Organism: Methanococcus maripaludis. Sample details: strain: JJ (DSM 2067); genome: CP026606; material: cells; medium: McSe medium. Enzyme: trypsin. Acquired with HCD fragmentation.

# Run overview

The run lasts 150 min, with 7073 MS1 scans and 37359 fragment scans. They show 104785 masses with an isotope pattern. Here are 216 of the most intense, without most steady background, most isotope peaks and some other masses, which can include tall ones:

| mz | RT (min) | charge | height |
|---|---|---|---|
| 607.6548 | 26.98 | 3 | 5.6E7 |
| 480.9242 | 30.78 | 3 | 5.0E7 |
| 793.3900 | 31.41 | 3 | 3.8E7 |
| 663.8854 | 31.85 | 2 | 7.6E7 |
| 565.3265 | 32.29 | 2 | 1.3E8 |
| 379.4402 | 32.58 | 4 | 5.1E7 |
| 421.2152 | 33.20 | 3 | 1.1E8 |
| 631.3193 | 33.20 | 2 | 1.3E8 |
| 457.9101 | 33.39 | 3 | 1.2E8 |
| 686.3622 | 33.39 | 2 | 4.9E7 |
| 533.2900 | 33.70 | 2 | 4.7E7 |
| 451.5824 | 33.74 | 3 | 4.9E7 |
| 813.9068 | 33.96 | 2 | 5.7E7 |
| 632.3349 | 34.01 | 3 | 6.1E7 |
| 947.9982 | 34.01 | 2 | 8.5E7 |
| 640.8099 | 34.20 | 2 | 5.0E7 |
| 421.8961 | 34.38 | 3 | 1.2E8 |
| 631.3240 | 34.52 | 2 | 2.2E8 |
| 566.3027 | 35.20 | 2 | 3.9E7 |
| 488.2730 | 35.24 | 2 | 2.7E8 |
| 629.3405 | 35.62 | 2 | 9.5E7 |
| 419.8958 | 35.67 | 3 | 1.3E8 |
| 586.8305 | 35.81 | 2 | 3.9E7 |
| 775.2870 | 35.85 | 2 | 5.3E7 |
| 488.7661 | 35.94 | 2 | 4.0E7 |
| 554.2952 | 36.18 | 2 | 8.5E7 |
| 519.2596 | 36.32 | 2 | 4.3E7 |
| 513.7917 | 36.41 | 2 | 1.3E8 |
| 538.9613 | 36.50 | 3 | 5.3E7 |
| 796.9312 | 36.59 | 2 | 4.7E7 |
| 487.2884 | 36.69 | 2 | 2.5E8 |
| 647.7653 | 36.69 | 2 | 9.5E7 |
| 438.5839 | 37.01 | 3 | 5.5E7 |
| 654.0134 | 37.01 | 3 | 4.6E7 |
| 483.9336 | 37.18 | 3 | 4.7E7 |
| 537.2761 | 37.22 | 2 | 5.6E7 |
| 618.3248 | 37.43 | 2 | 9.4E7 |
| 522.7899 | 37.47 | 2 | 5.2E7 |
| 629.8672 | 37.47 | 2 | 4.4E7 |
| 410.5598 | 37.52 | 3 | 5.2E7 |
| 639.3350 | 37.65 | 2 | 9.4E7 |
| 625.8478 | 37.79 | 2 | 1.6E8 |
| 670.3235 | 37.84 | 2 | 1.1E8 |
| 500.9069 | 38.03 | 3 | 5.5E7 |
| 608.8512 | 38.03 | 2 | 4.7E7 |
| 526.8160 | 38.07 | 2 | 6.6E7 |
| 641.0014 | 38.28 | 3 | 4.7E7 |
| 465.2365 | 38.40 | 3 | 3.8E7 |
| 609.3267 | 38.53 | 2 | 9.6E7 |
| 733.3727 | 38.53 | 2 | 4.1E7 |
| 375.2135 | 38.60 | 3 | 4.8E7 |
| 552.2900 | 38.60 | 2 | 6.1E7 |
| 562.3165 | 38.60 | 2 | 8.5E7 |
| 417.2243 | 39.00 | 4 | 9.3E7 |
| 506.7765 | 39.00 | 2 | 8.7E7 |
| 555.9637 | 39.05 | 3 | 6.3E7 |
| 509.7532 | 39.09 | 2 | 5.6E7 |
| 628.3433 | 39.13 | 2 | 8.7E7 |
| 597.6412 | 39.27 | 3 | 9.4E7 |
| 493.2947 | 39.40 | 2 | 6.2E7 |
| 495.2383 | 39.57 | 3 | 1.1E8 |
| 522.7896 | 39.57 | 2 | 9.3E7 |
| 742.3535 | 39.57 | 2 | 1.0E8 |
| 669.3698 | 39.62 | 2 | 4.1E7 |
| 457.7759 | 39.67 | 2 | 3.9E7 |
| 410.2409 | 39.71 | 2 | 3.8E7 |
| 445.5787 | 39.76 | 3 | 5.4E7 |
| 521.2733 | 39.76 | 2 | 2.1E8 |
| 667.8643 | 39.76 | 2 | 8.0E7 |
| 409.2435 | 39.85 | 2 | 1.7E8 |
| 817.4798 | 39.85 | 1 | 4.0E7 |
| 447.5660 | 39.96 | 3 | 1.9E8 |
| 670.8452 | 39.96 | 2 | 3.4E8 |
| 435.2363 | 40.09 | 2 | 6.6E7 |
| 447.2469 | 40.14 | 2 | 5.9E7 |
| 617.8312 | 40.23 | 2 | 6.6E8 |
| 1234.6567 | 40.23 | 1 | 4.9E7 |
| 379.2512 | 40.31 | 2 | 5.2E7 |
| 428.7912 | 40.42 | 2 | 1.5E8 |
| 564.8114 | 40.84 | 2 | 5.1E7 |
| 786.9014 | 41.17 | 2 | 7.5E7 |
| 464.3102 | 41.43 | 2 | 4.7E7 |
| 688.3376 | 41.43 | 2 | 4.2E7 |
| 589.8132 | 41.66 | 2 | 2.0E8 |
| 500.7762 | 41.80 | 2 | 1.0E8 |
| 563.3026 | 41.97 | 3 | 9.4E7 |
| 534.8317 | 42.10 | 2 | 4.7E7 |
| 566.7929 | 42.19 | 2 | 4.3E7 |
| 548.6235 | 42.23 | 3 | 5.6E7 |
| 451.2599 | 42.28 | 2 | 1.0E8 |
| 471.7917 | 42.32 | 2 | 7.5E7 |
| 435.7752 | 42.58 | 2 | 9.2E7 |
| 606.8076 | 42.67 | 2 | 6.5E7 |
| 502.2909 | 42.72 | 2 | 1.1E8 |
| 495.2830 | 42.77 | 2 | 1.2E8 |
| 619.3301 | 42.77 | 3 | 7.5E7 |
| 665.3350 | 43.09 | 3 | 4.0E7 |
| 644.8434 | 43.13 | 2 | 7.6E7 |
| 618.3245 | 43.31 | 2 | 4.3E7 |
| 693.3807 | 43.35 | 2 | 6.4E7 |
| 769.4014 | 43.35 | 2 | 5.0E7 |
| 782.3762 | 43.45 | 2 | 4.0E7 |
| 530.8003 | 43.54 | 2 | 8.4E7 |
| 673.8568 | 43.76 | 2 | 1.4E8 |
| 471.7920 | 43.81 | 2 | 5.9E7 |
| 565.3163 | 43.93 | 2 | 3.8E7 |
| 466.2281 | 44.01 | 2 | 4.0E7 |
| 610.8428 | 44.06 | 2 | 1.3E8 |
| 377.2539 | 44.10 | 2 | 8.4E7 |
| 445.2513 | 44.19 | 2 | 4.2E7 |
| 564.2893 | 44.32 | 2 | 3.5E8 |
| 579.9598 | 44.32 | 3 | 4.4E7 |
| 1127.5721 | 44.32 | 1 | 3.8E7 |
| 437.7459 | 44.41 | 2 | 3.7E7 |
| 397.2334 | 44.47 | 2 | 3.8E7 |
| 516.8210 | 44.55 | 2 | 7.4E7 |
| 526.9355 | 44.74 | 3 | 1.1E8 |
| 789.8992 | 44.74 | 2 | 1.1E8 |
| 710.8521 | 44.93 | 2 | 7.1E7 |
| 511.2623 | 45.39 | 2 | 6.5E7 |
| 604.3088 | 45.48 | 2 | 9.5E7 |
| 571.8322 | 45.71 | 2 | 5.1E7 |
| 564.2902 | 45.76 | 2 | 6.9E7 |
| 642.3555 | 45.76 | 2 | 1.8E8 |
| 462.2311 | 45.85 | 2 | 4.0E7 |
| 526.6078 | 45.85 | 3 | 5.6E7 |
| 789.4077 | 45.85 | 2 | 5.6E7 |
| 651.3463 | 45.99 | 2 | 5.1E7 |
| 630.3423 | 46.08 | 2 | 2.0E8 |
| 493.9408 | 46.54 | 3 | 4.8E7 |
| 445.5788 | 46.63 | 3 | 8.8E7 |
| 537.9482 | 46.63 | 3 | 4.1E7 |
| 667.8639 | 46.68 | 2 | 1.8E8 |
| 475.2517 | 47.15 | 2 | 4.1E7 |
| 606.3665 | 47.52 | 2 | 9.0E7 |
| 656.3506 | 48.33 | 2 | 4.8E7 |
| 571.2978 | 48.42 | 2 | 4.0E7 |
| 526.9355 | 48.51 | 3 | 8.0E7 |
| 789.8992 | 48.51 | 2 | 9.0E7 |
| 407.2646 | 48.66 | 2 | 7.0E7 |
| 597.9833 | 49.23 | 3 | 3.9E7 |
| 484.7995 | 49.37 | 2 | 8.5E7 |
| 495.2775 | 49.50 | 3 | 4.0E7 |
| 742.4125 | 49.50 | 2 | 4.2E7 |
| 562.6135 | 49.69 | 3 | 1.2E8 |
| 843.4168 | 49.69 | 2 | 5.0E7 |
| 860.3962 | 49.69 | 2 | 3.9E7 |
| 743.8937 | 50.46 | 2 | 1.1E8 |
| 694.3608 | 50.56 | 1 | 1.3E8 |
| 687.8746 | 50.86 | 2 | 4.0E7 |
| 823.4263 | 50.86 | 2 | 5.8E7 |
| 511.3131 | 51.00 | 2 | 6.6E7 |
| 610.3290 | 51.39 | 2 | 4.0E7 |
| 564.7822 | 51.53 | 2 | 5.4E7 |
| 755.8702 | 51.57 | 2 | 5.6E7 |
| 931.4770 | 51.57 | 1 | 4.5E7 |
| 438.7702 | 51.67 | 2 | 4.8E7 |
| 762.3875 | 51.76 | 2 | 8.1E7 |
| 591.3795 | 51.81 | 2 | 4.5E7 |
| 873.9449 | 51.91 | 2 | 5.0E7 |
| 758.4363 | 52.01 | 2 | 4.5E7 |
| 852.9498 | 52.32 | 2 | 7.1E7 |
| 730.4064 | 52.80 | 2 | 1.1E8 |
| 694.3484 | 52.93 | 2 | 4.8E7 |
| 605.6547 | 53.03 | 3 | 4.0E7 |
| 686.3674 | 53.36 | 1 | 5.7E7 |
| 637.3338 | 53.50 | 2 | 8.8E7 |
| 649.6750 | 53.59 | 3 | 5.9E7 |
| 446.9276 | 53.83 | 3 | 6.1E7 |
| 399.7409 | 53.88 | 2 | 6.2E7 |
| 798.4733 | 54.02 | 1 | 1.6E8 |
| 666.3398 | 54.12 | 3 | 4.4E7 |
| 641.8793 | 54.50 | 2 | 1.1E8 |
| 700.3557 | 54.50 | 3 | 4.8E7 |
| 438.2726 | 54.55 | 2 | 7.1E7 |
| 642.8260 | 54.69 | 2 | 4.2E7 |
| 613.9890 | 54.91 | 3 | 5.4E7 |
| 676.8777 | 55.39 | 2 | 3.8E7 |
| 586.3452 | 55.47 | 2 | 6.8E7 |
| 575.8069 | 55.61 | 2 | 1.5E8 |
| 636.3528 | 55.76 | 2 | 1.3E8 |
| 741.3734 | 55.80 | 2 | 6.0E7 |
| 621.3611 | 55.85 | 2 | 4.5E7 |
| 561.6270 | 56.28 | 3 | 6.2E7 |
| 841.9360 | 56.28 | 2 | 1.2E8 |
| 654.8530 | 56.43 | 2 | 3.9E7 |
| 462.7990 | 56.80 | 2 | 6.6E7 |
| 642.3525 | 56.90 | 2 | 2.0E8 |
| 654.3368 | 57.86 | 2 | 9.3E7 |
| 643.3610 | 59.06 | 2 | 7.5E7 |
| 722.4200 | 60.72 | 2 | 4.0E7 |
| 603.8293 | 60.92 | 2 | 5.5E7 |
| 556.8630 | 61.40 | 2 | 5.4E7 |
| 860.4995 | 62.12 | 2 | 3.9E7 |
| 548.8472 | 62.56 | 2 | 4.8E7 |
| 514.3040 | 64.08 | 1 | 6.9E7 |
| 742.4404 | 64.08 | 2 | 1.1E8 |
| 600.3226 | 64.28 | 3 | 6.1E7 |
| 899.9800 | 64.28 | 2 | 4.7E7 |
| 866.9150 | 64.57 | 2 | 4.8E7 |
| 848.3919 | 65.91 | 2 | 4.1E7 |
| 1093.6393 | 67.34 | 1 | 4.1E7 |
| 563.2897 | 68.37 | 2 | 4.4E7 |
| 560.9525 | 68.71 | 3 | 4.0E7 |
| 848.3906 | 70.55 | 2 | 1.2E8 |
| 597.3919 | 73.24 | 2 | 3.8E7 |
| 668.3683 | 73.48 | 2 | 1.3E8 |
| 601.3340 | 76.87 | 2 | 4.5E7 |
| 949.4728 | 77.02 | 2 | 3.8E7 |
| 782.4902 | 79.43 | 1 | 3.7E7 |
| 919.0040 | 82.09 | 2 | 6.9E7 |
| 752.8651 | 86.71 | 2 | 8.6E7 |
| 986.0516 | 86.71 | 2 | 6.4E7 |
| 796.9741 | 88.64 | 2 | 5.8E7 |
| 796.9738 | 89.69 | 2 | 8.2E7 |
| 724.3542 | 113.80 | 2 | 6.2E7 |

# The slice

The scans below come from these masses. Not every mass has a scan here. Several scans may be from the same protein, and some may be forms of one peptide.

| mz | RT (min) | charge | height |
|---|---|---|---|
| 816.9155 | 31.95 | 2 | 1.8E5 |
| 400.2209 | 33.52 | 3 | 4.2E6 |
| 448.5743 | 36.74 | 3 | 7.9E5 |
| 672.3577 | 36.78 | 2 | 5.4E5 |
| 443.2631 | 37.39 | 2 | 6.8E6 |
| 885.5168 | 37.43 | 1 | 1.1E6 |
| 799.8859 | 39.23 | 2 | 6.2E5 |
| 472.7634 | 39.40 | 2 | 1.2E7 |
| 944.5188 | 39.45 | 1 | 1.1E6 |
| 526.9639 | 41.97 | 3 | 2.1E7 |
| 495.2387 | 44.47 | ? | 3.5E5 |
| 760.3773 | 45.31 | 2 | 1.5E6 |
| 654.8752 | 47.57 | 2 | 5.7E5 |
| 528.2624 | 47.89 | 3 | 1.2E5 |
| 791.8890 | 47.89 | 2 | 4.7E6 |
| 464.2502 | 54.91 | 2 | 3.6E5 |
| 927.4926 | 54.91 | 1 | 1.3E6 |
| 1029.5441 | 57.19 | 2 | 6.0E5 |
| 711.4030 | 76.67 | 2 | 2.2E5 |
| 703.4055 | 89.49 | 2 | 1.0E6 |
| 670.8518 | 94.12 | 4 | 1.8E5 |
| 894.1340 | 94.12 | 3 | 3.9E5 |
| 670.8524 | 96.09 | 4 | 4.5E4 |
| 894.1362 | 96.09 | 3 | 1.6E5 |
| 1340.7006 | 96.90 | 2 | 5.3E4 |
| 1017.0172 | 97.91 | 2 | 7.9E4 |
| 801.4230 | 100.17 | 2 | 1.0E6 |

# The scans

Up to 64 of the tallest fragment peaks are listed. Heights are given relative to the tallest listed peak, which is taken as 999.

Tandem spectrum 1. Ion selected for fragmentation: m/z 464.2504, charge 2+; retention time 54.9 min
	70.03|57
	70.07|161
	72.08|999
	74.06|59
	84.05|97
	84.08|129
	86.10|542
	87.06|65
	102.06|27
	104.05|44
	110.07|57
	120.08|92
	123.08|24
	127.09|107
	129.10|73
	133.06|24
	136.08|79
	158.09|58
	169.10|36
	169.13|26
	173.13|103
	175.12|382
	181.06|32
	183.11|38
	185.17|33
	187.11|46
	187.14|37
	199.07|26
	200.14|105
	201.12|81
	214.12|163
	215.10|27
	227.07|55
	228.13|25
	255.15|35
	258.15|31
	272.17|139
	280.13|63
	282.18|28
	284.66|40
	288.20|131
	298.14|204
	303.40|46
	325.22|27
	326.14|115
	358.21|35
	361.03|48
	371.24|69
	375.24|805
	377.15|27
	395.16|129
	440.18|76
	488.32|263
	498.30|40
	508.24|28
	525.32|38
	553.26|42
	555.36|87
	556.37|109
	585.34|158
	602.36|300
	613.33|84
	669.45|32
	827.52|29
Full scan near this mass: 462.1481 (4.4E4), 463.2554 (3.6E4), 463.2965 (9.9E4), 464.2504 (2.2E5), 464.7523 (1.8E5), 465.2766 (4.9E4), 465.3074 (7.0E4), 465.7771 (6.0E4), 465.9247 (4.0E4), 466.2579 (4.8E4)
Possible sequences:
- (pyro)-QDVNISIR - confident, 99%
Marked peaks: 175.12 y1+, 288.20 y2+, 375.24 y3+, 488.32 y4+, 602.36 y5+, 227.07 b2+, 326.14 b3+, 440.18 b4+, 553.26 b5+, 158.09 y1-NH3+, 358.21 y3-NH3+, 585.34 y5-NH3+, 84.05 a1+, 199.07 a2+, 298.14 a3+, 173.13 int(IS-CO), 183.11 int(IS-H2O), 187.11 int(DV-CO), 200.14 int(NI-CO), 201.12 int(IS), 214.12 int(VN), 215.10 int(DV), 228.13 int(NI), 72.08 Imm-V, 86.10 Imm-L/I, 87.06 Imm-N

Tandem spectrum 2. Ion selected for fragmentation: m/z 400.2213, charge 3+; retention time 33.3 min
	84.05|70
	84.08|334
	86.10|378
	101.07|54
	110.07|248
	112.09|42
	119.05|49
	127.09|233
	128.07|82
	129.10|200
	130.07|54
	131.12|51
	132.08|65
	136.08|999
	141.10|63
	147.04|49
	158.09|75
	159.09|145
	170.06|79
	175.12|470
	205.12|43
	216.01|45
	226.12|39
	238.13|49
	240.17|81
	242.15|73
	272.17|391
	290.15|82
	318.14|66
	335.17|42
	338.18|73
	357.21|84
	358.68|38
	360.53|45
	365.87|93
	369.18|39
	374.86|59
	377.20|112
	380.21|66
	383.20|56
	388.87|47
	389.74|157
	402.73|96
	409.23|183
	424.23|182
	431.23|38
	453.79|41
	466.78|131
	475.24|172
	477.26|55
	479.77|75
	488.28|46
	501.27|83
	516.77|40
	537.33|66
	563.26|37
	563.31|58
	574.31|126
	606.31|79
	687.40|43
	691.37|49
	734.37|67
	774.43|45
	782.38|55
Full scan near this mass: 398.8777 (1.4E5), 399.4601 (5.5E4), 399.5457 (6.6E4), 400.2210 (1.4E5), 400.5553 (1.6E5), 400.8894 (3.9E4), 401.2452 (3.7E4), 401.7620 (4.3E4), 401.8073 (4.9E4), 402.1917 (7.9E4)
Possible sequences:
- KNEPRHVYR - unlikely, 35%
- none of these - likely, 65%
Marked peaks: 175.12 y1+, 338.18 y2+, 574.31 y4+, 431.23 b7++, 158.09 y1-NH3+, 226.12 b2-NH3+, 383.20 int(EPR), 84.05 Imm-E-H2O, 84.08 Imm-K-NH3, 110.07 Imm-H, 112.09 Imm-R-NH3, 136.08 Imm-Y

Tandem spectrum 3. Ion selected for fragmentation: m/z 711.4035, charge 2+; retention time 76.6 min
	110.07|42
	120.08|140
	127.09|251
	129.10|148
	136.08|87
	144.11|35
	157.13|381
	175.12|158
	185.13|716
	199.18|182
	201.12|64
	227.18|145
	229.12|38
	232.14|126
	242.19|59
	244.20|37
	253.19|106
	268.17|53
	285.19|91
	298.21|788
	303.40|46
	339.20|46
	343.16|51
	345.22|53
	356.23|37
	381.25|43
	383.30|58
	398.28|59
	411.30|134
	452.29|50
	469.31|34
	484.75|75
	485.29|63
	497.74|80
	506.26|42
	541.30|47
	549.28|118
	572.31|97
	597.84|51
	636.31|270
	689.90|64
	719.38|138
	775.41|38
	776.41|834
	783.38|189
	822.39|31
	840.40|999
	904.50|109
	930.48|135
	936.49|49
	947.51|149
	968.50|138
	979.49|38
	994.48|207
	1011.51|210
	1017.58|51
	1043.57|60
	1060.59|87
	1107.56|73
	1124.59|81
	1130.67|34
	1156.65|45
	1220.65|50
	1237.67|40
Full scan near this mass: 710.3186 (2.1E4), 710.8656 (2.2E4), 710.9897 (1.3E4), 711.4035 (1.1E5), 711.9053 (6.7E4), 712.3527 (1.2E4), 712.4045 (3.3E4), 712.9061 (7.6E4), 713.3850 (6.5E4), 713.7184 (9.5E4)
Possible sequences:
- AILLK(carb)GFSGM(ox)IGR - probable, 90%
Marked peaks: 175.12 y1+, 232.14 y2+, 345.22 y3+, 549.28 y5+, 636.31 y6+, 783.38 y7+, 840.40 y8+, 1011.51 y9+, 506.26 y9++, 1124.59 y10+, 1237.67 y11+, 185.13 b2+, 298.21 b3+, 411.30 b4+, 572.31 y6-CH4SO+, 719.38 y7-CH4SO+, 776.41 y8-CH4SO+, 822.39 y8-H2O+, 947.51 y9-CH4SO+, 994.48 y9-NH3+, 497.74 y9-NH3++, 1060.59 y10-CH4SO+, 1107.56 y10-NH3+, 1220.65 y11-NH3+, 157.13 a2+, 383.30 a4+, 199.18 int(IL-CO), 227.18 int(IL), 285.19 int(LK(carb)), 398.28 int(LLK(carb)), 120.08 Imm-F

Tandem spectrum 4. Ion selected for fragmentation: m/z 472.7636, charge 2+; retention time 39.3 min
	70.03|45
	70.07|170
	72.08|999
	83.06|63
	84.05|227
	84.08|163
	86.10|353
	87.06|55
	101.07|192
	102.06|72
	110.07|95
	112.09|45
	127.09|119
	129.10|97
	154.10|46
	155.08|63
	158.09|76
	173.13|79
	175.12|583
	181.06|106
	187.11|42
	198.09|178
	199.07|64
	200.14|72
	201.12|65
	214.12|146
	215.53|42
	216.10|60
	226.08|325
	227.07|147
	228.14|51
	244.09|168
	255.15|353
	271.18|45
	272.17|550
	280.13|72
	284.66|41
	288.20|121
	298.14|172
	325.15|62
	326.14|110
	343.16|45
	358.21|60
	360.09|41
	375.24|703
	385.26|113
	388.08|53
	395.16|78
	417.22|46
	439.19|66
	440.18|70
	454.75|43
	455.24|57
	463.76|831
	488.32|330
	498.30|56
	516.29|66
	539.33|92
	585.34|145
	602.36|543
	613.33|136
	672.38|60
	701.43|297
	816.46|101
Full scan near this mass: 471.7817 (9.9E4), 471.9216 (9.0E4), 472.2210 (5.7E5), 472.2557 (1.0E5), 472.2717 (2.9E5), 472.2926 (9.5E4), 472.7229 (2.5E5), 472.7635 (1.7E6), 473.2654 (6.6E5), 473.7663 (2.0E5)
Against scan 1, the neutral mass is about 17.03 Da heavier. Recurring here: scan 1's y1+, y2+, y3+, y4+ and y5+. Moved by the same mass: that scan's b2+ to 244.09, b3+ to 343.16.
Possible sequences:
- QDVNISIR - confident, 99%
Marked peaks: 175.12 y1+, 288.20 y2+, 375.24 y3+, 488.32 y4+, 602.36 y5+, 701.43 y6+, 816.46 y7+, 244.09 b2+, 343.16 b3+, 158.09 y1-NH3+, 271.18 y2-NH3+, 358.21 y3-NH3+, 585.34 y5-NH3+, 226.08 b2-H2O+, 227.07 b2-NH3+, 325.15 b3-H2O+, 326.14 b3-NH3+, 439.19 b4-H2O+, 440.18 b4-NH3+, 101.07 a1+, 216.10 a2+, 463.76 precursor-H2O++, 173.13 int(IS-CO), 200.14 int(NI-CO), 201.12 int(IS), 214.12 int(VN), 228.14 int(NI), 72.08 Imm-V, 84.05 Imm-Q-NH3, 86.10 Imm-L/I, 87.06 Imm-N, 112.09 Imm-R-NH3

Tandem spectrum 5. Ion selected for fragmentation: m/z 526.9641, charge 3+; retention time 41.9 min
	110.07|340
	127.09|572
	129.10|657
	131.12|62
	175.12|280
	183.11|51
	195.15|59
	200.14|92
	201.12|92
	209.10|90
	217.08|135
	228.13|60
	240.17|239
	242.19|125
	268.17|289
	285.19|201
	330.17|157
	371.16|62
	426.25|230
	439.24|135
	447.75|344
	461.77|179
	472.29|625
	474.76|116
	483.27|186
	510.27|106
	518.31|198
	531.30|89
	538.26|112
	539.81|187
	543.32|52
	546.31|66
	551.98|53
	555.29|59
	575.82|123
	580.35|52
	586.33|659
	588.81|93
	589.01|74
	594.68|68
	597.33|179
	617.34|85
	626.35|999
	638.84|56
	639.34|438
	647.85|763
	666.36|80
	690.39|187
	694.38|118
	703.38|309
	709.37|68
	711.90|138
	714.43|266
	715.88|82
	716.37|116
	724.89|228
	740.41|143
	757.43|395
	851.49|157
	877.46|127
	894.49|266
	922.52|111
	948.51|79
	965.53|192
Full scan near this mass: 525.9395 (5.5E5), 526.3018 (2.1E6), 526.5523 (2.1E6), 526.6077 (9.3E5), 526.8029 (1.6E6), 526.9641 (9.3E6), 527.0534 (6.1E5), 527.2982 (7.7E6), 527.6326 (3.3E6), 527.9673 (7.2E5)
Possible sequences: none found

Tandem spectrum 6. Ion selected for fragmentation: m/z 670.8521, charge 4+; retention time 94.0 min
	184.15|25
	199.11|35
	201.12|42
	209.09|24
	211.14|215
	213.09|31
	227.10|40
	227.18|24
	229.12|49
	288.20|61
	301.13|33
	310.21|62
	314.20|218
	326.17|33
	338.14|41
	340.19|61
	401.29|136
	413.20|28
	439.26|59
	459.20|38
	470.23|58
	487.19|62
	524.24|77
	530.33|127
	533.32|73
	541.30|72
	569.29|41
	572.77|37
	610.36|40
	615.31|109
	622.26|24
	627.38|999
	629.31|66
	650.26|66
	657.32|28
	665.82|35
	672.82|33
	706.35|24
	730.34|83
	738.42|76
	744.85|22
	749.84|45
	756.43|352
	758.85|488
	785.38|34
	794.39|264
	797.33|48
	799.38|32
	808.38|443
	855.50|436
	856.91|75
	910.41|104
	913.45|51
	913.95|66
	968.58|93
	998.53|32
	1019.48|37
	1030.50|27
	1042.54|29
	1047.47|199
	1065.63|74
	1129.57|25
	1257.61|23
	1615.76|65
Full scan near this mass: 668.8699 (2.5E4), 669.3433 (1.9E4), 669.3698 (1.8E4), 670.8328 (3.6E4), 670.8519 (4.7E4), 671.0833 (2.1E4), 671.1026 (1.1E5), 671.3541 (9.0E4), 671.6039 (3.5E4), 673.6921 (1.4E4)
Possible sequences:
- GEYHYFIHPISDGVPLVEPELLR - confident, 99%
Marked peaks: 288.20 y2+, 401.29 y3+, 530.33 y4+, 627.38 y5+, 314.20 y5++, 756.43 y6+, 855.50 y7+, 968.58 y8+, 1065.63 y9+, 533.32 y9++, 487.19 b4+, 650.26 b5+, 797.33 b6+, 910.41 b7+, 1047.47 b8+, 524.24 b8++, 572.77 b9++, 1257.61 b10+, 629.31 b10++, 672.82 b11++, 730.34 b12++, 758.85 b13++, 1615.76 b14+, 808.38 b14++, 856.91 b15++, 913.45 b16++, 610.36 y5-NH3+, 738.42 y6-H2O+, 749.84 b13-H2O++, 799.38 b14-H2O++, 459.20 a4+, 622.26 a5+, 1019.48 a8+, 199.11 int(EP-CO), 201.12 int(IS), 209.09 int(EP-H2O), 211.14 int(PI), 227.10 int(EP), 227.18 int(LL), 229.12 int(VE), 301.13 int(YH), 310.21 int(VPL), 326.17 int(VEP), 340.19 int(PEL), 413.20 int(PISD), 439.26 int(PLVE), 470.23 int(PISDG), 569.29 int(PISDGV), 913.95 b16++ 13C

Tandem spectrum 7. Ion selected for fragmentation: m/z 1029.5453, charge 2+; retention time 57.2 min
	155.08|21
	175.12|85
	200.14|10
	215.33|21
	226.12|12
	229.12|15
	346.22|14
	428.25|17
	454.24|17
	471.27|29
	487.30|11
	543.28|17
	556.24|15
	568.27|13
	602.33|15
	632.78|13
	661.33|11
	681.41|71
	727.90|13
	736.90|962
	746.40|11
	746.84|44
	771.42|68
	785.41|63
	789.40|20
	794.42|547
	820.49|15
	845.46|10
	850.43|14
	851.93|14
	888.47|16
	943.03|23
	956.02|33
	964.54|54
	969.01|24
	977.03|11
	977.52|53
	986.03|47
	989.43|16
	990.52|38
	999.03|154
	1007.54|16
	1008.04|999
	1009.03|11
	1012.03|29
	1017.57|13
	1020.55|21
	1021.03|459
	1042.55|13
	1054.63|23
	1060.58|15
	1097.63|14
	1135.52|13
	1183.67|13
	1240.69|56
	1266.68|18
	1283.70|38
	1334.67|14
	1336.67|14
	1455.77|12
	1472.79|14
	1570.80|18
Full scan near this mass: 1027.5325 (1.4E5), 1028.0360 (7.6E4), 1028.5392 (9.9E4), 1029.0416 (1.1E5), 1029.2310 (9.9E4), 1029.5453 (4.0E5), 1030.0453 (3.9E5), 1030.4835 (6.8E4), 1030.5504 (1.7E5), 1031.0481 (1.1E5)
Possible sequences:
- K(carb)ALDDGNTSYLRPLPGAAR - unlikely, 35%
- (carb)-KALDDGNTSYLRPLPGAAR - unlikely, 5%
- none of these - possible, 60%
Marked peaks (best match): 175.12 y1+, 471.27 y5+, 681.41 y7+, 1472.79 y14+, 736.90 y14++, 851.93 y16++, 794.42 b14++, 454.24 y5-NH3+, 820.49 y8-NH3+, 1183.67 y11-NH3+, 1455.77 y14-NH3+, 727.90 y14-H2O++, 226.12 b2-NH3+, 1570.80 b14-NH3+, 785.41 b14-H2O++, 1020.55 precursor-H2O++, 1021.03 precursor-NH3++, 155.08 int(PG), 229.12 int(LD)

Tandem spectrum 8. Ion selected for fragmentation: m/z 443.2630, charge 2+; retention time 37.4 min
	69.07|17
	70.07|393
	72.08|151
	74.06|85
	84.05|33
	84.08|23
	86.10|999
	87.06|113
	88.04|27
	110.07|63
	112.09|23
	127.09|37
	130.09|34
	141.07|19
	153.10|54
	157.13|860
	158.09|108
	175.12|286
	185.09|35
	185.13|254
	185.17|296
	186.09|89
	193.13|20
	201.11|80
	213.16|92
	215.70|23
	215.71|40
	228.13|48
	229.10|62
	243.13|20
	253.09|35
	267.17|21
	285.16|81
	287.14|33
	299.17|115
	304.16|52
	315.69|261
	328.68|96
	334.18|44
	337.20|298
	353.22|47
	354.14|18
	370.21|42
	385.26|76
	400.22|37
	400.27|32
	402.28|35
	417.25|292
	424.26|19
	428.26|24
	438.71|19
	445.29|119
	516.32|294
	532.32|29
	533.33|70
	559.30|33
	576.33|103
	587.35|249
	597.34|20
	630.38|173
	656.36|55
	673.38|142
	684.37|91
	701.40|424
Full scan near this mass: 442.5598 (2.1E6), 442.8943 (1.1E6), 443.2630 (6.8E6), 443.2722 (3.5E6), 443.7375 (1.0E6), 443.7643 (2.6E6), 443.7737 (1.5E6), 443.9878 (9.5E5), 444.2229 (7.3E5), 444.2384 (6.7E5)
Possible sequences:
- ALNAVIER - confident, 99%
Marked peaks: 175.12 y1+, 304.16 y2+, 417.25 y3+, 516.32 y4+, 587.35 y5+, 701.40 y6+, 185.13 b2+, 299.17 b3+, 370.21 b4+, 158.09 y1-NH3+, 287.14 y2-NH3+, 400.22 y3-NH3+, 684.37 y6-NH3+, 157.13 a2+, 185.17 int(VI-CO), 186.09 int(NA), 213.16 int(VI), 228.13 int(LN), 243.13 int(IE), 285.16 int(NAV), 72.08 Imm-V, 84.05 Imm-E-H2O, 86.10 Imm-L/I, 87.06 Imm-N, 112.09 Imm-R-NH3

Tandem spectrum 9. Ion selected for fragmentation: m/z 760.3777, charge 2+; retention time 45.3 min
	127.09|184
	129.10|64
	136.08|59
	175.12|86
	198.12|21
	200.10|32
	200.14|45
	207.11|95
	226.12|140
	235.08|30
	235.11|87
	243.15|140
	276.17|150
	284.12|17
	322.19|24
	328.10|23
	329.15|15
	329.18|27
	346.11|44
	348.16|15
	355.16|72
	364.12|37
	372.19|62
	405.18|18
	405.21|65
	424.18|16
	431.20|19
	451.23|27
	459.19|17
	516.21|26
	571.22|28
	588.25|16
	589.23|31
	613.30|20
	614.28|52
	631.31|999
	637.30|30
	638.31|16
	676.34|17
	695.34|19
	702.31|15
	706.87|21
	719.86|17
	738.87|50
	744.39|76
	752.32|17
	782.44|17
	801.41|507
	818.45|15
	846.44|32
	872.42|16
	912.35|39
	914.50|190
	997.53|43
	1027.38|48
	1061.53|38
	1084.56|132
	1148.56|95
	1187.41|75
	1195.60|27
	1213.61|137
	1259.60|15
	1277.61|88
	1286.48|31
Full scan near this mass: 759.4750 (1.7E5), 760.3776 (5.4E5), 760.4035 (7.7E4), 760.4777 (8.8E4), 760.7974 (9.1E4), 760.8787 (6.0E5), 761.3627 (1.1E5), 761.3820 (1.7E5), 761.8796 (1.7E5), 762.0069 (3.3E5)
Possible sequences:
- AK(carb)ESM(ox)IGIPEETR - probable, 85%
- (carb)-AKESM(ox)IGIPEETR - unlikely, 5%
Marked peaks (best match): 175.12 y1+, 276.17 y2+, 405.21 y3+, 631.31 y5+, 744.39 y6+, 801.41 y7+, 914.50 y8+, 1061.53 y9+, 1148.56 y10+, 1277.61 y11+, 243.15 b2+, 372.19 b3+, 613.30 y5-H2O+, 614.28 y5-NH3+, 997.53 y9-CH4SO+, 1084.56 y10-CH4SO+, 1213.61 y11-CH4SO+, 1259.60 y11-H2O+, 226.12 b2-NH3+, 355.16 b3-NH3+, 588.25 b5-H2O+, 589.23 b5-NH3+, 702.31 b6-NH3+, 872.42 b8-NH3+, 235.08 int(SM(ox)), 346.11 int(ESM(ox)-H2O), 348.16 int(SM(ox)I), 364.12 int(ESM(ox)), 405.18 int(SM(ox)IG)

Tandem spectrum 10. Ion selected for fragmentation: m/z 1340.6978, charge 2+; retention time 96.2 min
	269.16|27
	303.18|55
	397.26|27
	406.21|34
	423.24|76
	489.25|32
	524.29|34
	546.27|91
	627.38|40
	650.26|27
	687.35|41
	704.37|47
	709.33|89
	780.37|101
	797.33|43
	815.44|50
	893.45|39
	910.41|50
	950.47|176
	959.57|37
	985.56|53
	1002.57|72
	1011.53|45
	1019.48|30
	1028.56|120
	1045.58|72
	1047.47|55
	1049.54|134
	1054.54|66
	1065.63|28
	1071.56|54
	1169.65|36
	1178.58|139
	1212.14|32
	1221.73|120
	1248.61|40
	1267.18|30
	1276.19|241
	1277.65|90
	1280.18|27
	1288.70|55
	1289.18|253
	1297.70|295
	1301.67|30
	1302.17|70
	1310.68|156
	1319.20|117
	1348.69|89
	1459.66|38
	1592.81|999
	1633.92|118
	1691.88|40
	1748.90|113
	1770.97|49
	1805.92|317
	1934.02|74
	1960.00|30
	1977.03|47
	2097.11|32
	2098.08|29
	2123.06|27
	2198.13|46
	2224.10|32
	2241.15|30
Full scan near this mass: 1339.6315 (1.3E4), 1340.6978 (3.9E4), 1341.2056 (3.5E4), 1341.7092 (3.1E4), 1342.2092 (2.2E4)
Same neutral mass as scan 6, in a different charge state, but 2 min later. Recurring here: that scan's b5+, b6+, b7+, b8+, y5+ and y9+.
Possible sequences:
- GEYHYFIHPISDGVPLVEPELLR - probable, 90%
Marked peaks: 627.38 y5+, 1065.63 y9+, 1221.73 y11+, 1633.92 y15+, 1770.97 y16+, 650.26 b5+, 797.33 b6+, 910.41 b7+, 1047.47 b8+, 1459.66 b12+, 1019.48 a8+

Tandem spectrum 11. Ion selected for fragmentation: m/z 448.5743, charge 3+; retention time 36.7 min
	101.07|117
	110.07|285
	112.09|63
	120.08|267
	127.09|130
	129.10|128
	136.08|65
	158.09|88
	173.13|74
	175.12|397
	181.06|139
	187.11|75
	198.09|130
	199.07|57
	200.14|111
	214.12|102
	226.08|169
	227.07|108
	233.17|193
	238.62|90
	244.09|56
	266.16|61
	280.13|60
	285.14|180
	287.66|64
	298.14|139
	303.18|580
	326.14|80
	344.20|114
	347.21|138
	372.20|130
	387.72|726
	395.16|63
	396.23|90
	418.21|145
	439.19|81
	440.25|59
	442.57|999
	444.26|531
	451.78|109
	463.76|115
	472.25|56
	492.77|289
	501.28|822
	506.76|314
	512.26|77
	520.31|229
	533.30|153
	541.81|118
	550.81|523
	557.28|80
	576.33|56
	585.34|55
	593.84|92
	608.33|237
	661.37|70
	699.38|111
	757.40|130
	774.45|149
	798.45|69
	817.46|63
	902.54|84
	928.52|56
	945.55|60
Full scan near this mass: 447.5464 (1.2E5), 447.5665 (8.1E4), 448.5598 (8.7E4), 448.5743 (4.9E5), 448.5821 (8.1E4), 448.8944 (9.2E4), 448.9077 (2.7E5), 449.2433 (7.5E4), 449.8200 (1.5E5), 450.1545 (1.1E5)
Possible sequences:
- QDVNISIRDGAR - confident, 99%
Marked peaks: 175.12 y1+, 303.18 y3+, 418.21 y4+, 287.66 y5++, 344.20 y6++, 387.72 y7++, 444.26 y8++, 501.28 y9++, 550.81 y10++, 608.33 y11++, 244.09 b2+, 463.76 b8++, 158.09 y1-NH3+, 557.28 y5-NH3+, 757.40 y7-NH3+, 492.77 y9-NH3++, 541.81 y10-H2O++, 226.08 b2-H2O+, 227.07 b2-NH3+, 326.14 b3-NH3+, 439.19 b4-H2O+, 512.26 b9-H2O++, 101.07 a1+, 442.57 precursor-H2O+++, 214.12 int(VN), 472.25 int(SIRD), 112.09 Imm-R-NH3

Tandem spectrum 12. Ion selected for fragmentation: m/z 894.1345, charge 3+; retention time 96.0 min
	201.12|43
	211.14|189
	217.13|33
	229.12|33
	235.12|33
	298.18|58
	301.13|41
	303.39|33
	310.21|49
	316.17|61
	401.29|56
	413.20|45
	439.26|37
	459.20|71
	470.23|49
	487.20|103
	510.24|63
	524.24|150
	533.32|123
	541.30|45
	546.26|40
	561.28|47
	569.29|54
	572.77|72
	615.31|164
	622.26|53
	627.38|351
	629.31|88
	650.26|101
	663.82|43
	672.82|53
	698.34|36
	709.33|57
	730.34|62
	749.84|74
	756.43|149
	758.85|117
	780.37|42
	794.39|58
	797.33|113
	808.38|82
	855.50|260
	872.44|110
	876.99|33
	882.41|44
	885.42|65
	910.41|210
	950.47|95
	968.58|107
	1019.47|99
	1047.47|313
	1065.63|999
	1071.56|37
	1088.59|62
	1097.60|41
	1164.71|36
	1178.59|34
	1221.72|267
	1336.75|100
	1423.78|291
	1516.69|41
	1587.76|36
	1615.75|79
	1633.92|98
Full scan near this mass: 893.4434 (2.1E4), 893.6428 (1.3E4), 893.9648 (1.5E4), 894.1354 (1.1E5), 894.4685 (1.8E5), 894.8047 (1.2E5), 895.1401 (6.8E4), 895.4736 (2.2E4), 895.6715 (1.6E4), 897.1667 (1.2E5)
Same neutral mass as scan 10, at another charge and at about the same time. The peaks in common include scan 10's b5+, b6+, b7+, b8+, y5+, y9+, y11+ and y15+.
Possible sequences:
- GEYHYFIHPISDGVPLVEPELLR - confident, 99%
Marked peaks: 401.29 y3+, 627.38 y5+, 756.43 y6+, 855.50 y7+, 968.58 y8+, 1065.63 y9+, 533.32 y9++, 1164.71 y10+, 1221.72 y11+, 1336.75 y12+, 1423.78 y13+, 1633.92 y15+, 1097.60 y19++, 487.20 b4+, 650.26 b5+, 797.33 b6+, 910.41 b7+, 1047.47 b8+, 524.24 b8++, 572.77 b9++, 629.31 b10++, 672.82 b11++, 730.34 b12++, 1516.69 b13+, 758.85 b13++, 1615.75 b14+, 808.38 b14++, 876.99 y16-H2O++, 1088.59 y19-H2O++, 663.82 b11-H2O++, 749.84 b13-H2O++, 459.20 a4+, 622.26 a5+, 882.41 a7+, 1019.47 a8+, 1587.76 a14+, 201.12 int(IS), 211.14 int(PI), 229.12 int(VE), 235.12 int(HP), 298.18 int(PIS), 301.13 int(YH), 310.21 int(VPL), 413.20 int(PISD), 439.26 int(PLVE), 470.23 int(PISDG), 561.28 int(HYFI), 569.29 int(PISDGV)

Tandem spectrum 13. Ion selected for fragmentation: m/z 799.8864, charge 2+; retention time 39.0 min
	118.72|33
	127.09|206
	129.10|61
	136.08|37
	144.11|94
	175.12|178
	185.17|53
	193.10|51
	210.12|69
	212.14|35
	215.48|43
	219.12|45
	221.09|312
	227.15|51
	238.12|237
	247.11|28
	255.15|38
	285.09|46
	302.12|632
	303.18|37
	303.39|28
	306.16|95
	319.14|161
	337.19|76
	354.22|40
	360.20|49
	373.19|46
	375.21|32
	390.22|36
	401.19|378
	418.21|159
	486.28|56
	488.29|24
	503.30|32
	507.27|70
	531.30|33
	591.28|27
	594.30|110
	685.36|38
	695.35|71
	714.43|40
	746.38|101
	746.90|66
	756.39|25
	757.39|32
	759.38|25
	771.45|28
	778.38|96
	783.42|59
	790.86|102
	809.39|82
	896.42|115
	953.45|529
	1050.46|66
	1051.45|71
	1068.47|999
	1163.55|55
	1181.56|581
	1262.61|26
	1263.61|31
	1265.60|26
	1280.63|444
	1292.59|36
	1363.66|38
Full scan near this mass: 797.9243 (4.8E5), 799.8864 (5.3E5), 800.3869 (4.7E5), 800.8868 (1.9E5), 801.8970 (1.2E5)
Possible sequences:
- K(carb)M(ox)VIDGSNTSGFQR - probable, 90%
Marked peaks: 175.12 y1+, 303.18 y2+, 507.27 y4+, 594.30 y5+, 695.35 y6+, 809.39 y7+, 896.42 y8+, 953.45 y9+, 1068.47 y10+, 1181.56 y11+, 591.28 y11++, 1280.63 y12+, 319.14 b2+, 418.21 b3+, 531.30 b4+, 1050.46 y10-H2O+, 1051.45 y10-NH3+, 1163.55 y11-H2O+, 1262.61 y12-H2O+, 1363.66 y13-CH4SO+, 255.15 b2-CH4SO+, 302.12 b2-NH3+, 354.22 b3-CH4SO+, 401.19 b3-NH3+, 144.11 a1+, 390.22 a3+, 503.30 a4+, 219.12 int(M(ox)V-CO), 247.11 int(M(ox)V), 360.20 int(M(ox)VI), 1263.61 y12-H2O+ 13C

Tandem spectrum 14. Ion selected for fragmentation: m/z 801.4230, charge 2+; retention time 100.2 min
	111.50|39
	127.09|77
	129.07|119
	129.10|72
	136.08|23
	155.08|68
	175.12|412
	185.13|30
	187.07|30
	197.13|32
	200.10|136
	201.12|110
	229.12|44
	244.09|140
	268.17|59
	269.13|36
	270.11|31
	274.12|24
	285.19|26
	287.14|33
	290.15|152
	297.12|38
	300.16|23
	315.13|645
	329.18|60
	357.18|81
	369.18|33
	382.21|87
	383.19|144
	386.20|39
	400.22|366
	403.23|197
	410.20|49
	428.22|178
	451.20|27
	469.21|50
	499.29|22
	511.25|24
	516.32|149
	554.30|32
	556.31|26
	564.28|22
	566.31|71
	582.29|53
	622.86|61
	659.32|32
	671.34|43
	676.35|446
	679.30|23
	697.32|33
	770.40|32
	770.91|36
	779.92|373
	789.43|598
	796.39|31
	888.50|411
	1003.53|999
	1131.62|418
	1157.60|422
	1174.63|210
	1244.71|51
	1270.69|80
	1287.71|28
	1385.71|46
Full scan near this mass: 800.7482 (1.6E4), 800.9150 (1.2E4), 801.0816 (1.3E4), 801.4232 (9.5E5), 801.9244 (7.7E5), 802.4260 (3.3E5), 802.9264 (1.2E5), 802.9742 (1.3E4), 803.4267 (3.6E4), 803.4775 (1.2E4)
Possible sequences:
- AGADIK(carb)DVLC(cam)IIDR - probable, 90%
Marked peaks: 175.12 y1+, 290.15 y2+, 403.23 y3+, 516.32 y4+, 676.35 y5+, 789.43 y6+, 888.50 y7+, 1003.53 y8+, 1174.63 y9+, 1287.71 y10+, 129.07 b2+, 200.10 b3+, 315.13 b4+, 428.22 b5+, 386.20 y3-NH3+, 499.29 y4-NH3+, 659.32 y5-NH3+, 1157.60 y9-NH3+, 1270.69 y10-NH3+, 1385.71 y11-NH3+, 297.12 b4-H2O+, 410.20 b5-H2O+, 582.29 b6-NH3+, 697.32 b7-NH3+, 796.39 b8-NH3+, 287.14 a4+, 400.22 a5+, 187.07 int(AD), 201.12 int(DI-CO), 229.12 int(DI), 244.09 int(GAD), 274.12 int(LC(cam)), 285.19 int(IK(carb)), 300.16 int(ADI), 357.18 int(GADI)

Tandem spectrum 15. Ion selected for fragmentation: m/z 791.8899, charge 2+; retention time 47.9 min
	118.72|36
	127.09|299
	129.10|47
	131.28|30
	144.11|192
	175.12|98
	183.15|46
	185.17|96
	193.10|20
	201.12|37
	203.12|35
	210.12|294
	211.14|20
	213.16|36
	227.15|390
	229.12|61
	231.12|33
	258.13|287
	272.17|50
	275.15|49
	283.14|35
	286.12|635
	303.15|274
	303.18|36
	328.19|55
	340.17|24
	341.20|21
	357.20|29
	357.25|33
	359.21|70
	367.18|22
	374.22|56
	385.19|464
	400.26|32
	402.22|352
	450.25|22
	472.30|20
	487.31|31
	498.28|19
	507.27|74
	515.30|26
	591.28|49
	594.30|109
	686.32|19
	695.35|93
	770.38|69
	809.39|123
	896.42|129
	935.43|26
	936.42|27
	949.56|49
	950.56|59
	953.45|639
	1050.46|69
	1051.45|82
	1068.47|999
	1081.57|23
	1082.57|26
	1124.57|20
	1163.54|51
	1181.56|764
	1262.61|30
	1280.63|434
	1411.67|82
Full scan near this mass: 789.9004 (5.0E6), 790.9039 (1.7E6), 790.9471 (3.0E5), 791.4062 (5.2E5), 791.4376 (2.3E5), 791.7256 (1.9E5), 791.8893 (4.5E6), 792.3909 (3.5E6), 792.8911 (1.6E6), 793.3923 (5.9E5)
Against scan 13, this peptide measures about 15.99 Da lighter. The peaks in common include that scan's y6+, y7+, y8+, y9+, y10+, y11+, y11++ and y12+. Moved by the same mass: that scan's b2+ to 303.15, b3+ to 402.22, b4+ to 515.30.
Possible sequences:
- K(carb)MVIDGSNTSGFQR - probable, 90%
Marked peaks: 175.12 y1+, 303.18 y2+, 450.25 y3+, 507.27 y4+, 594.30 y5+, 695.35 y6+, 809.39 y7+, 896.42 y8+, 953.45 y9+, 1068.47 y10+, 1181.56 y11+, 591.28 y11++, 1280.63 y12+, 1411.67 y13+, 303.15 b2+, 402.22 b3+, 515.30 b4+, 935.43 y9-H2O+, 936.42 y9-NH3+, 1050.46 y10-H2O+, 1051.45 y10-NH3+, 1163.54 y11-H2O+, 1262.61 y12-H2O+, 286.12 b2-NH3+, 385.19 b3-NH3+, 498.28 b4-NH3+, 144.11 a1+, 275.15 a2+, 374.22 a3+, 487.31 a4+, 185.17 int(VI-CO), 201.12 int(ID-CO), 203.12 int(MV-CO), 213.16 int(VI), 229.12 int(ID), 231.12 int(MV), 328.19 int(VID)

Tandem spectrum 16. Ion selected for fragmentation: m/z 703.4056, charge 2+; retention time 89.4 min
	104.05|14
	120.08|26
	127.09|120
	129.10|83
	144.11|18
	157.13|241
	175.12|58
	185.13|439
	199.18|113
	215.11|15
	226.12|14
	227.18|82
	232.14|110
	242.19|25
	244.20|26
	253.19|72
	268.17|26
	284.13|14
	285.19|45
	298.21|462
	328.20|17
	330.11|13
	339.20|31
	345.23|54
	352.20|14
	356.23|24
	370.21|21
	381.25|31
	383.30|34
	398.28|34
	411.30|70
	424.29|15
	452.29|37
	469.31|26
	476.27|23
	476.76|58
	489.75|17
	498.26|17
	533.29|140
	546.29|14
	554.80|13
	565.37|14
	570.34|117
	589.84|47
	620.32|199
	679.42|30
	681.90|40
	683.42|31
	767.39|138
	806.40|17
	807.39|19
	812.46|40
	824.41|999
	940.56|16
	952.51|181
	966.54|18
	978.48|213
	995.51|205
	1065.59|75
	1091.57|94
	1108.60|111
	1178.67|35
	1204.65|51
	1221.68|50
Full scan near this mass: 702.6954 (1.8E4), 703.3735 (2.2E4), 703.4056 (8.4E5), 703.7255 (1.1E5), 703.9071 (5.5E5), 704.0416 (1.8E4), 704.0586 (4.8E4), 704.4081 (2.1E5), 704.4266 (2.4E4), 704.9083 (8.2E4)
Compared with scan 3, this peptide measures about 16.00 Da lighter. Recurring here: scan 3's b2+, b3+, b4+, y1+, y2+ and y3+. Moved by the same mass: that scan's y5+ to 533.29, y6+ to 620.32, y7+ to 767.39, y8+ to 824.41, y9+ to 995.51.
Possible sequences:
- AILLK(carb)GFSGMIGR - probable, 90%
Marked peaks: 175.12 y1+, 232.14 y2+, 345.23 y3+, 476.27 y4+, 533.29 y5+, 620.32 y6+, 767.39 y7+, 824.41 y8+, 995.51 y9+, 498.26 y9++, 1108.60 y10+, 554.80 y10++, 1221.68 y11+, 185.13 b2+, 298.21 b3+, 411.30 b4+, 215.11 y2-NH3+, 328.20 y3-NH3+, 806.40 y8-H2O+, 807.39 y8-NH3+, 978.48 y9-NH3+, 489.75 y9-NH3++, 1091.57 y10-NH3+, 546.29 y10-NH3++, 1204.65 y11-NH3+, 565.37 b5-NH3+, 157.13 a2+, 383.30 a4+, 199.18 int(IL-CO), 227.18 int(IL), 285.19 int(LK(carb)), 398.28 int(LLK(carb)), 104.05 Imm-M, 120.08 Imm-F

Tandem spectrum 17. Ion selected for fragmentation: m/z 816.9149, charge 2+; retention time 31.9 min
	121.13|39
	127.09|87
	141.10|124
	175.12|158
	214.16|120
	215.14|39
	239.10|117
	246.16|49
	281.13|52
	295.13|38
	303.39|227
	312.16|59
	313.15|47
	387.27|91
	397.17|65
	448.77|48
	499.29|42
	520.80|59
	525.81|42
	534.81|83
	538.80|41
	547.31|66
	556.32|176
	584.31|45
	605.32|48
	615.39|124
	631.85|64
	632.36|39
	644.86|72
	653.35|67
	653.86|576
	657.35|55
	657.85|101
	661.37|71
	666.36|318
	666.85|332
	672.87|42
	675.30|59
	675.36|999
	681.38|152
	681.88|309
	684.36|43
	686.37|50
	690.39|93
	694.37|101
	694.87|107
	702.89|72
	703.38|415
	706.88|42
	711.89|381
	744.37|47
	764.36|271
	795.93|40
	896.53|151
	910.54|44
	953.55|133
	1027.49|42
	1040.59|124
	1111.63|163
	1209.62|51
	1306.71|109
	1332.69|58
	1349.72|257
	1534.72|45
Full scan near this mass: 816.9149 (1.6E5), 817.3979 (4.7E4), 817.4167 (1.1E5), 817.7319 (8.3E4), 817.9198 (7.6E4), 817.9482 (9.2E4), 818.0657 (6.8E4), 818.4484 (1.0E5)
Possible sequences: no reliable match

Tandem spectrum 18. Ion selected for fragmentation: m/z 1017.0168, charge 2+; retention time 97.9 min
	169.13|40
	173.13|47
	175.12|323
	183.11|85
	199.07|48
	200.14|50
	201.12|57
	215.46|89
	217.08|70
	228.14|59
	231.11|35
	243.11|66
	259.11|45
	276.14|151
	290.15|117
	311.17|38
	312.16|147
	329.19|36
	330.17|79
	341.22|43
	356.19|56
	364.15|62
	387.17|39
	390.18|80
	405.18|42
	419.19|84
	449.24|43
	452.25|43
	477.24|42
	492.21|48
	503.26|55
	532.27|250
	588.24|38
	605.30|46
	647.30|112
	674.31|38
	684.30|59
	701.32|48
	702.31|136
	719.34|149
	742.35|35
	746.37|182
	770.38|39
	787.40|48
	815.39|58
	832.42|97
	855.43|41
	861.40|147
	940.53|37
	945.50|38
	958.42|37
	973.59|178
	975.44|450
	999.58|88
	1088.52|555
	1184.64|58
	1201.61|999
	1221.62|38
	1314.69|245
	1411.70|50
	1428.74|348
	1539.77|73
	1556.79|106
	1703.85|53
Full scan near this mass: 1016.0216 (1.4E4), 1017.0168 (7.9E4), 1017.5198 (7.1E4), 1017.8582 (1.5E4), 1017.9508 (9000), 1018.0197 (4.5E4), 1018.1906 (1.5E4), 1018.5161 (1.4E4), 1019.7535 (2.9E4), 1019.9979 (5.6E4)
Possible sequences:
- ISEFQNILLNDVDLEDR - confident, 99%
Marked peaks: 175.12 y1+, 290.15 y2+, 419.19 y3+, 532.27 y4+, 647.30 y5+, 746.37 y6+, 861.40 y7+, 975.44 y8+, 1088.52 y9+, 1201.61 y10+, 1314.69 y11+, 1428.74 y12+, 1556.79 y13+, 1703.85 y14+, 201.12 b2+, 330.17 b3+, 477.24 b4+, 605.30 b5+, 719.34 b6+, 832.42 b7+, 945.50 b8+, 958.42 y8-NH3+, 1411.70 y12-NH3+, 1539.77 y13-NH3+, 770.38 y13-NH3++, 183.11 b2-H2O+, 312.16 b3-H2O+, 701.32 b6-H2O+, 702.31 b6-NH3+, 815.39 b7-NH3+, 173.13 a2+, 449.24 a4+, 199.07 int(SE-H2O), 200.14 int(NI-CO), 217.08 int(SE), 228.14 int(NI), 243.11 int(QN), 276.14 int(FQ), 341.22 int(NIL), 356.19 int(QNI), 364.15 int(SEF), 387.17 int(EFQ-H2O), 390.18 int(FQN), 405.18 int(EFQ), 492.21 int(SEFQ), 503.26 int(FQNI)

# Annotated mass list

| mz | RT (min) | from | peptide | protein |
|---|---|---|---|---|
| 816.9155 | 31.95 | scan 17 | unknown | - |
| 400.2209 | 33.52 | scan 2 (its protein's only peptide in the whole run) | KNEPRHVYR (only a guess) | Putative KAP-like P-loop ATPase (A0A7J9PT51), if the peptide is right (rests on one peptide) |
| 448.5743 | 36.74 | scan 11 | QDVNISIRDGAR | a variant or close relative of gatE |
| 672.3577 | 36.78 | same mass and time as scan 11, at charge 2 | QDVNISIRDGAR | a variant or close relative of gatE |
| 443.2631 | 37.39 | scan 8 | ALNAVIER | gatE |
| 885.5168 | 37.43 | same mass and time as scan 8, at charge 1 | ALNAVIER | gatE |
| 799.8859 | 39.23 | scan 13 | K(carb)M(ox)VIDGSNTSGFQR | gatE |
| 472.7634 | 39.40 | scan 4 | QDVNISIR | a variant or close relative of gatE |
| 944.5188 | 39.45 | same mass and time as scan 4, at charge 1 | QDVNISIR | a variant or close relative of gatE |
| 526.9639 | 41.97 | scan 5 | unknown | - |
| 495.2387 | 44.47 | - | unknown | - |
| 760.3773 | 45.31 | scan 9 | AK(carb)ESM(ox)IGIPEETR (site uncertain) | gatE |
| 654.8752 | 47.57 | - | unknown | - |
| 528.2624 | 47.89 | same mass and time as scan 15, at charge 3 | K(carb)MVIDGSNTSGFQR | gatE |
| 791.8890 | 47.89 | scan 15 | K(carb)MVIDGSNTSGFQR | gatE |
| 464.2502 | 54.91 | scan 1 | (pyro)-QDVNISIR | a variant or close relative of gatE |
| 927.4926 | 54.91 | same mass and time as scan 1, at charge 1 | (pyro)-QDVNISIR | a variant or close relative of gatE |
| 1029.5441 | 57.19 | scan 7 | K(carb)ALDDGNTSYLRPLPGAAR (only a guess) | gatE, if the peptide is right |
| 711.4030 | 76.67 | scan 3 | AILLK(carb)GFSGM(ox)IGR | gatE |
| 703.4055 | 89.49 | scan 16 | AILLK(carb)GFSGMIGR | gatE |
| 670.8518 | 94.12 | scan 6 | GEYHYFIHPISDGVPLVEPELLR | hpt |
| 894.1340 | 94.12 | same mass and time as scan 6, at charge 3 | GEYHYFIHPISDGVPLVEPELLR | hpt |
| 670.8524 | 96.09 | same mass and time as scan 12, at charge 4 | GEYHYFIHPISDGVPLVEPELLR | hpt |
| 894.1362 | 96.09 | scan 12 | GEYHYFIHPISDGVPLVEPELLR | hpt |
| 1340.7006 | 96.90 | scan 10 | GEYHYFIHPISDGVPLVEPELLR | hpt |
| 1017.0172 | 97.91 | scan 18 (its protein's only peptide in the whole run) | ISEFQNILLNDVDLEDR | Tyrosine recombinase XerD (A0A2L1C9T1) (rests on one peptide) |
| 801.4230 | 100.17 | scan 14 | AGADIK(carb)DVLC(cam)IIDR | hpt |

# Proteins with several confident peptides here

- Scans 1, 3, 4, 8, 9, 11, 13, 15 and 16: 6 peptides of Glutamyl-tRNA(Gln) amidotransferase subunit E (gatE, Q6LXT2) or of its close relatives. Scan 7 may belong here too.
- Scans 6, 10, 12 and 14: 2 peptides of Hypoxanthine/guanine phosphoribosyltransferase (hpt, Q6M0X3). These scans cover residues 18-40 and 140-153 of its 185 residues.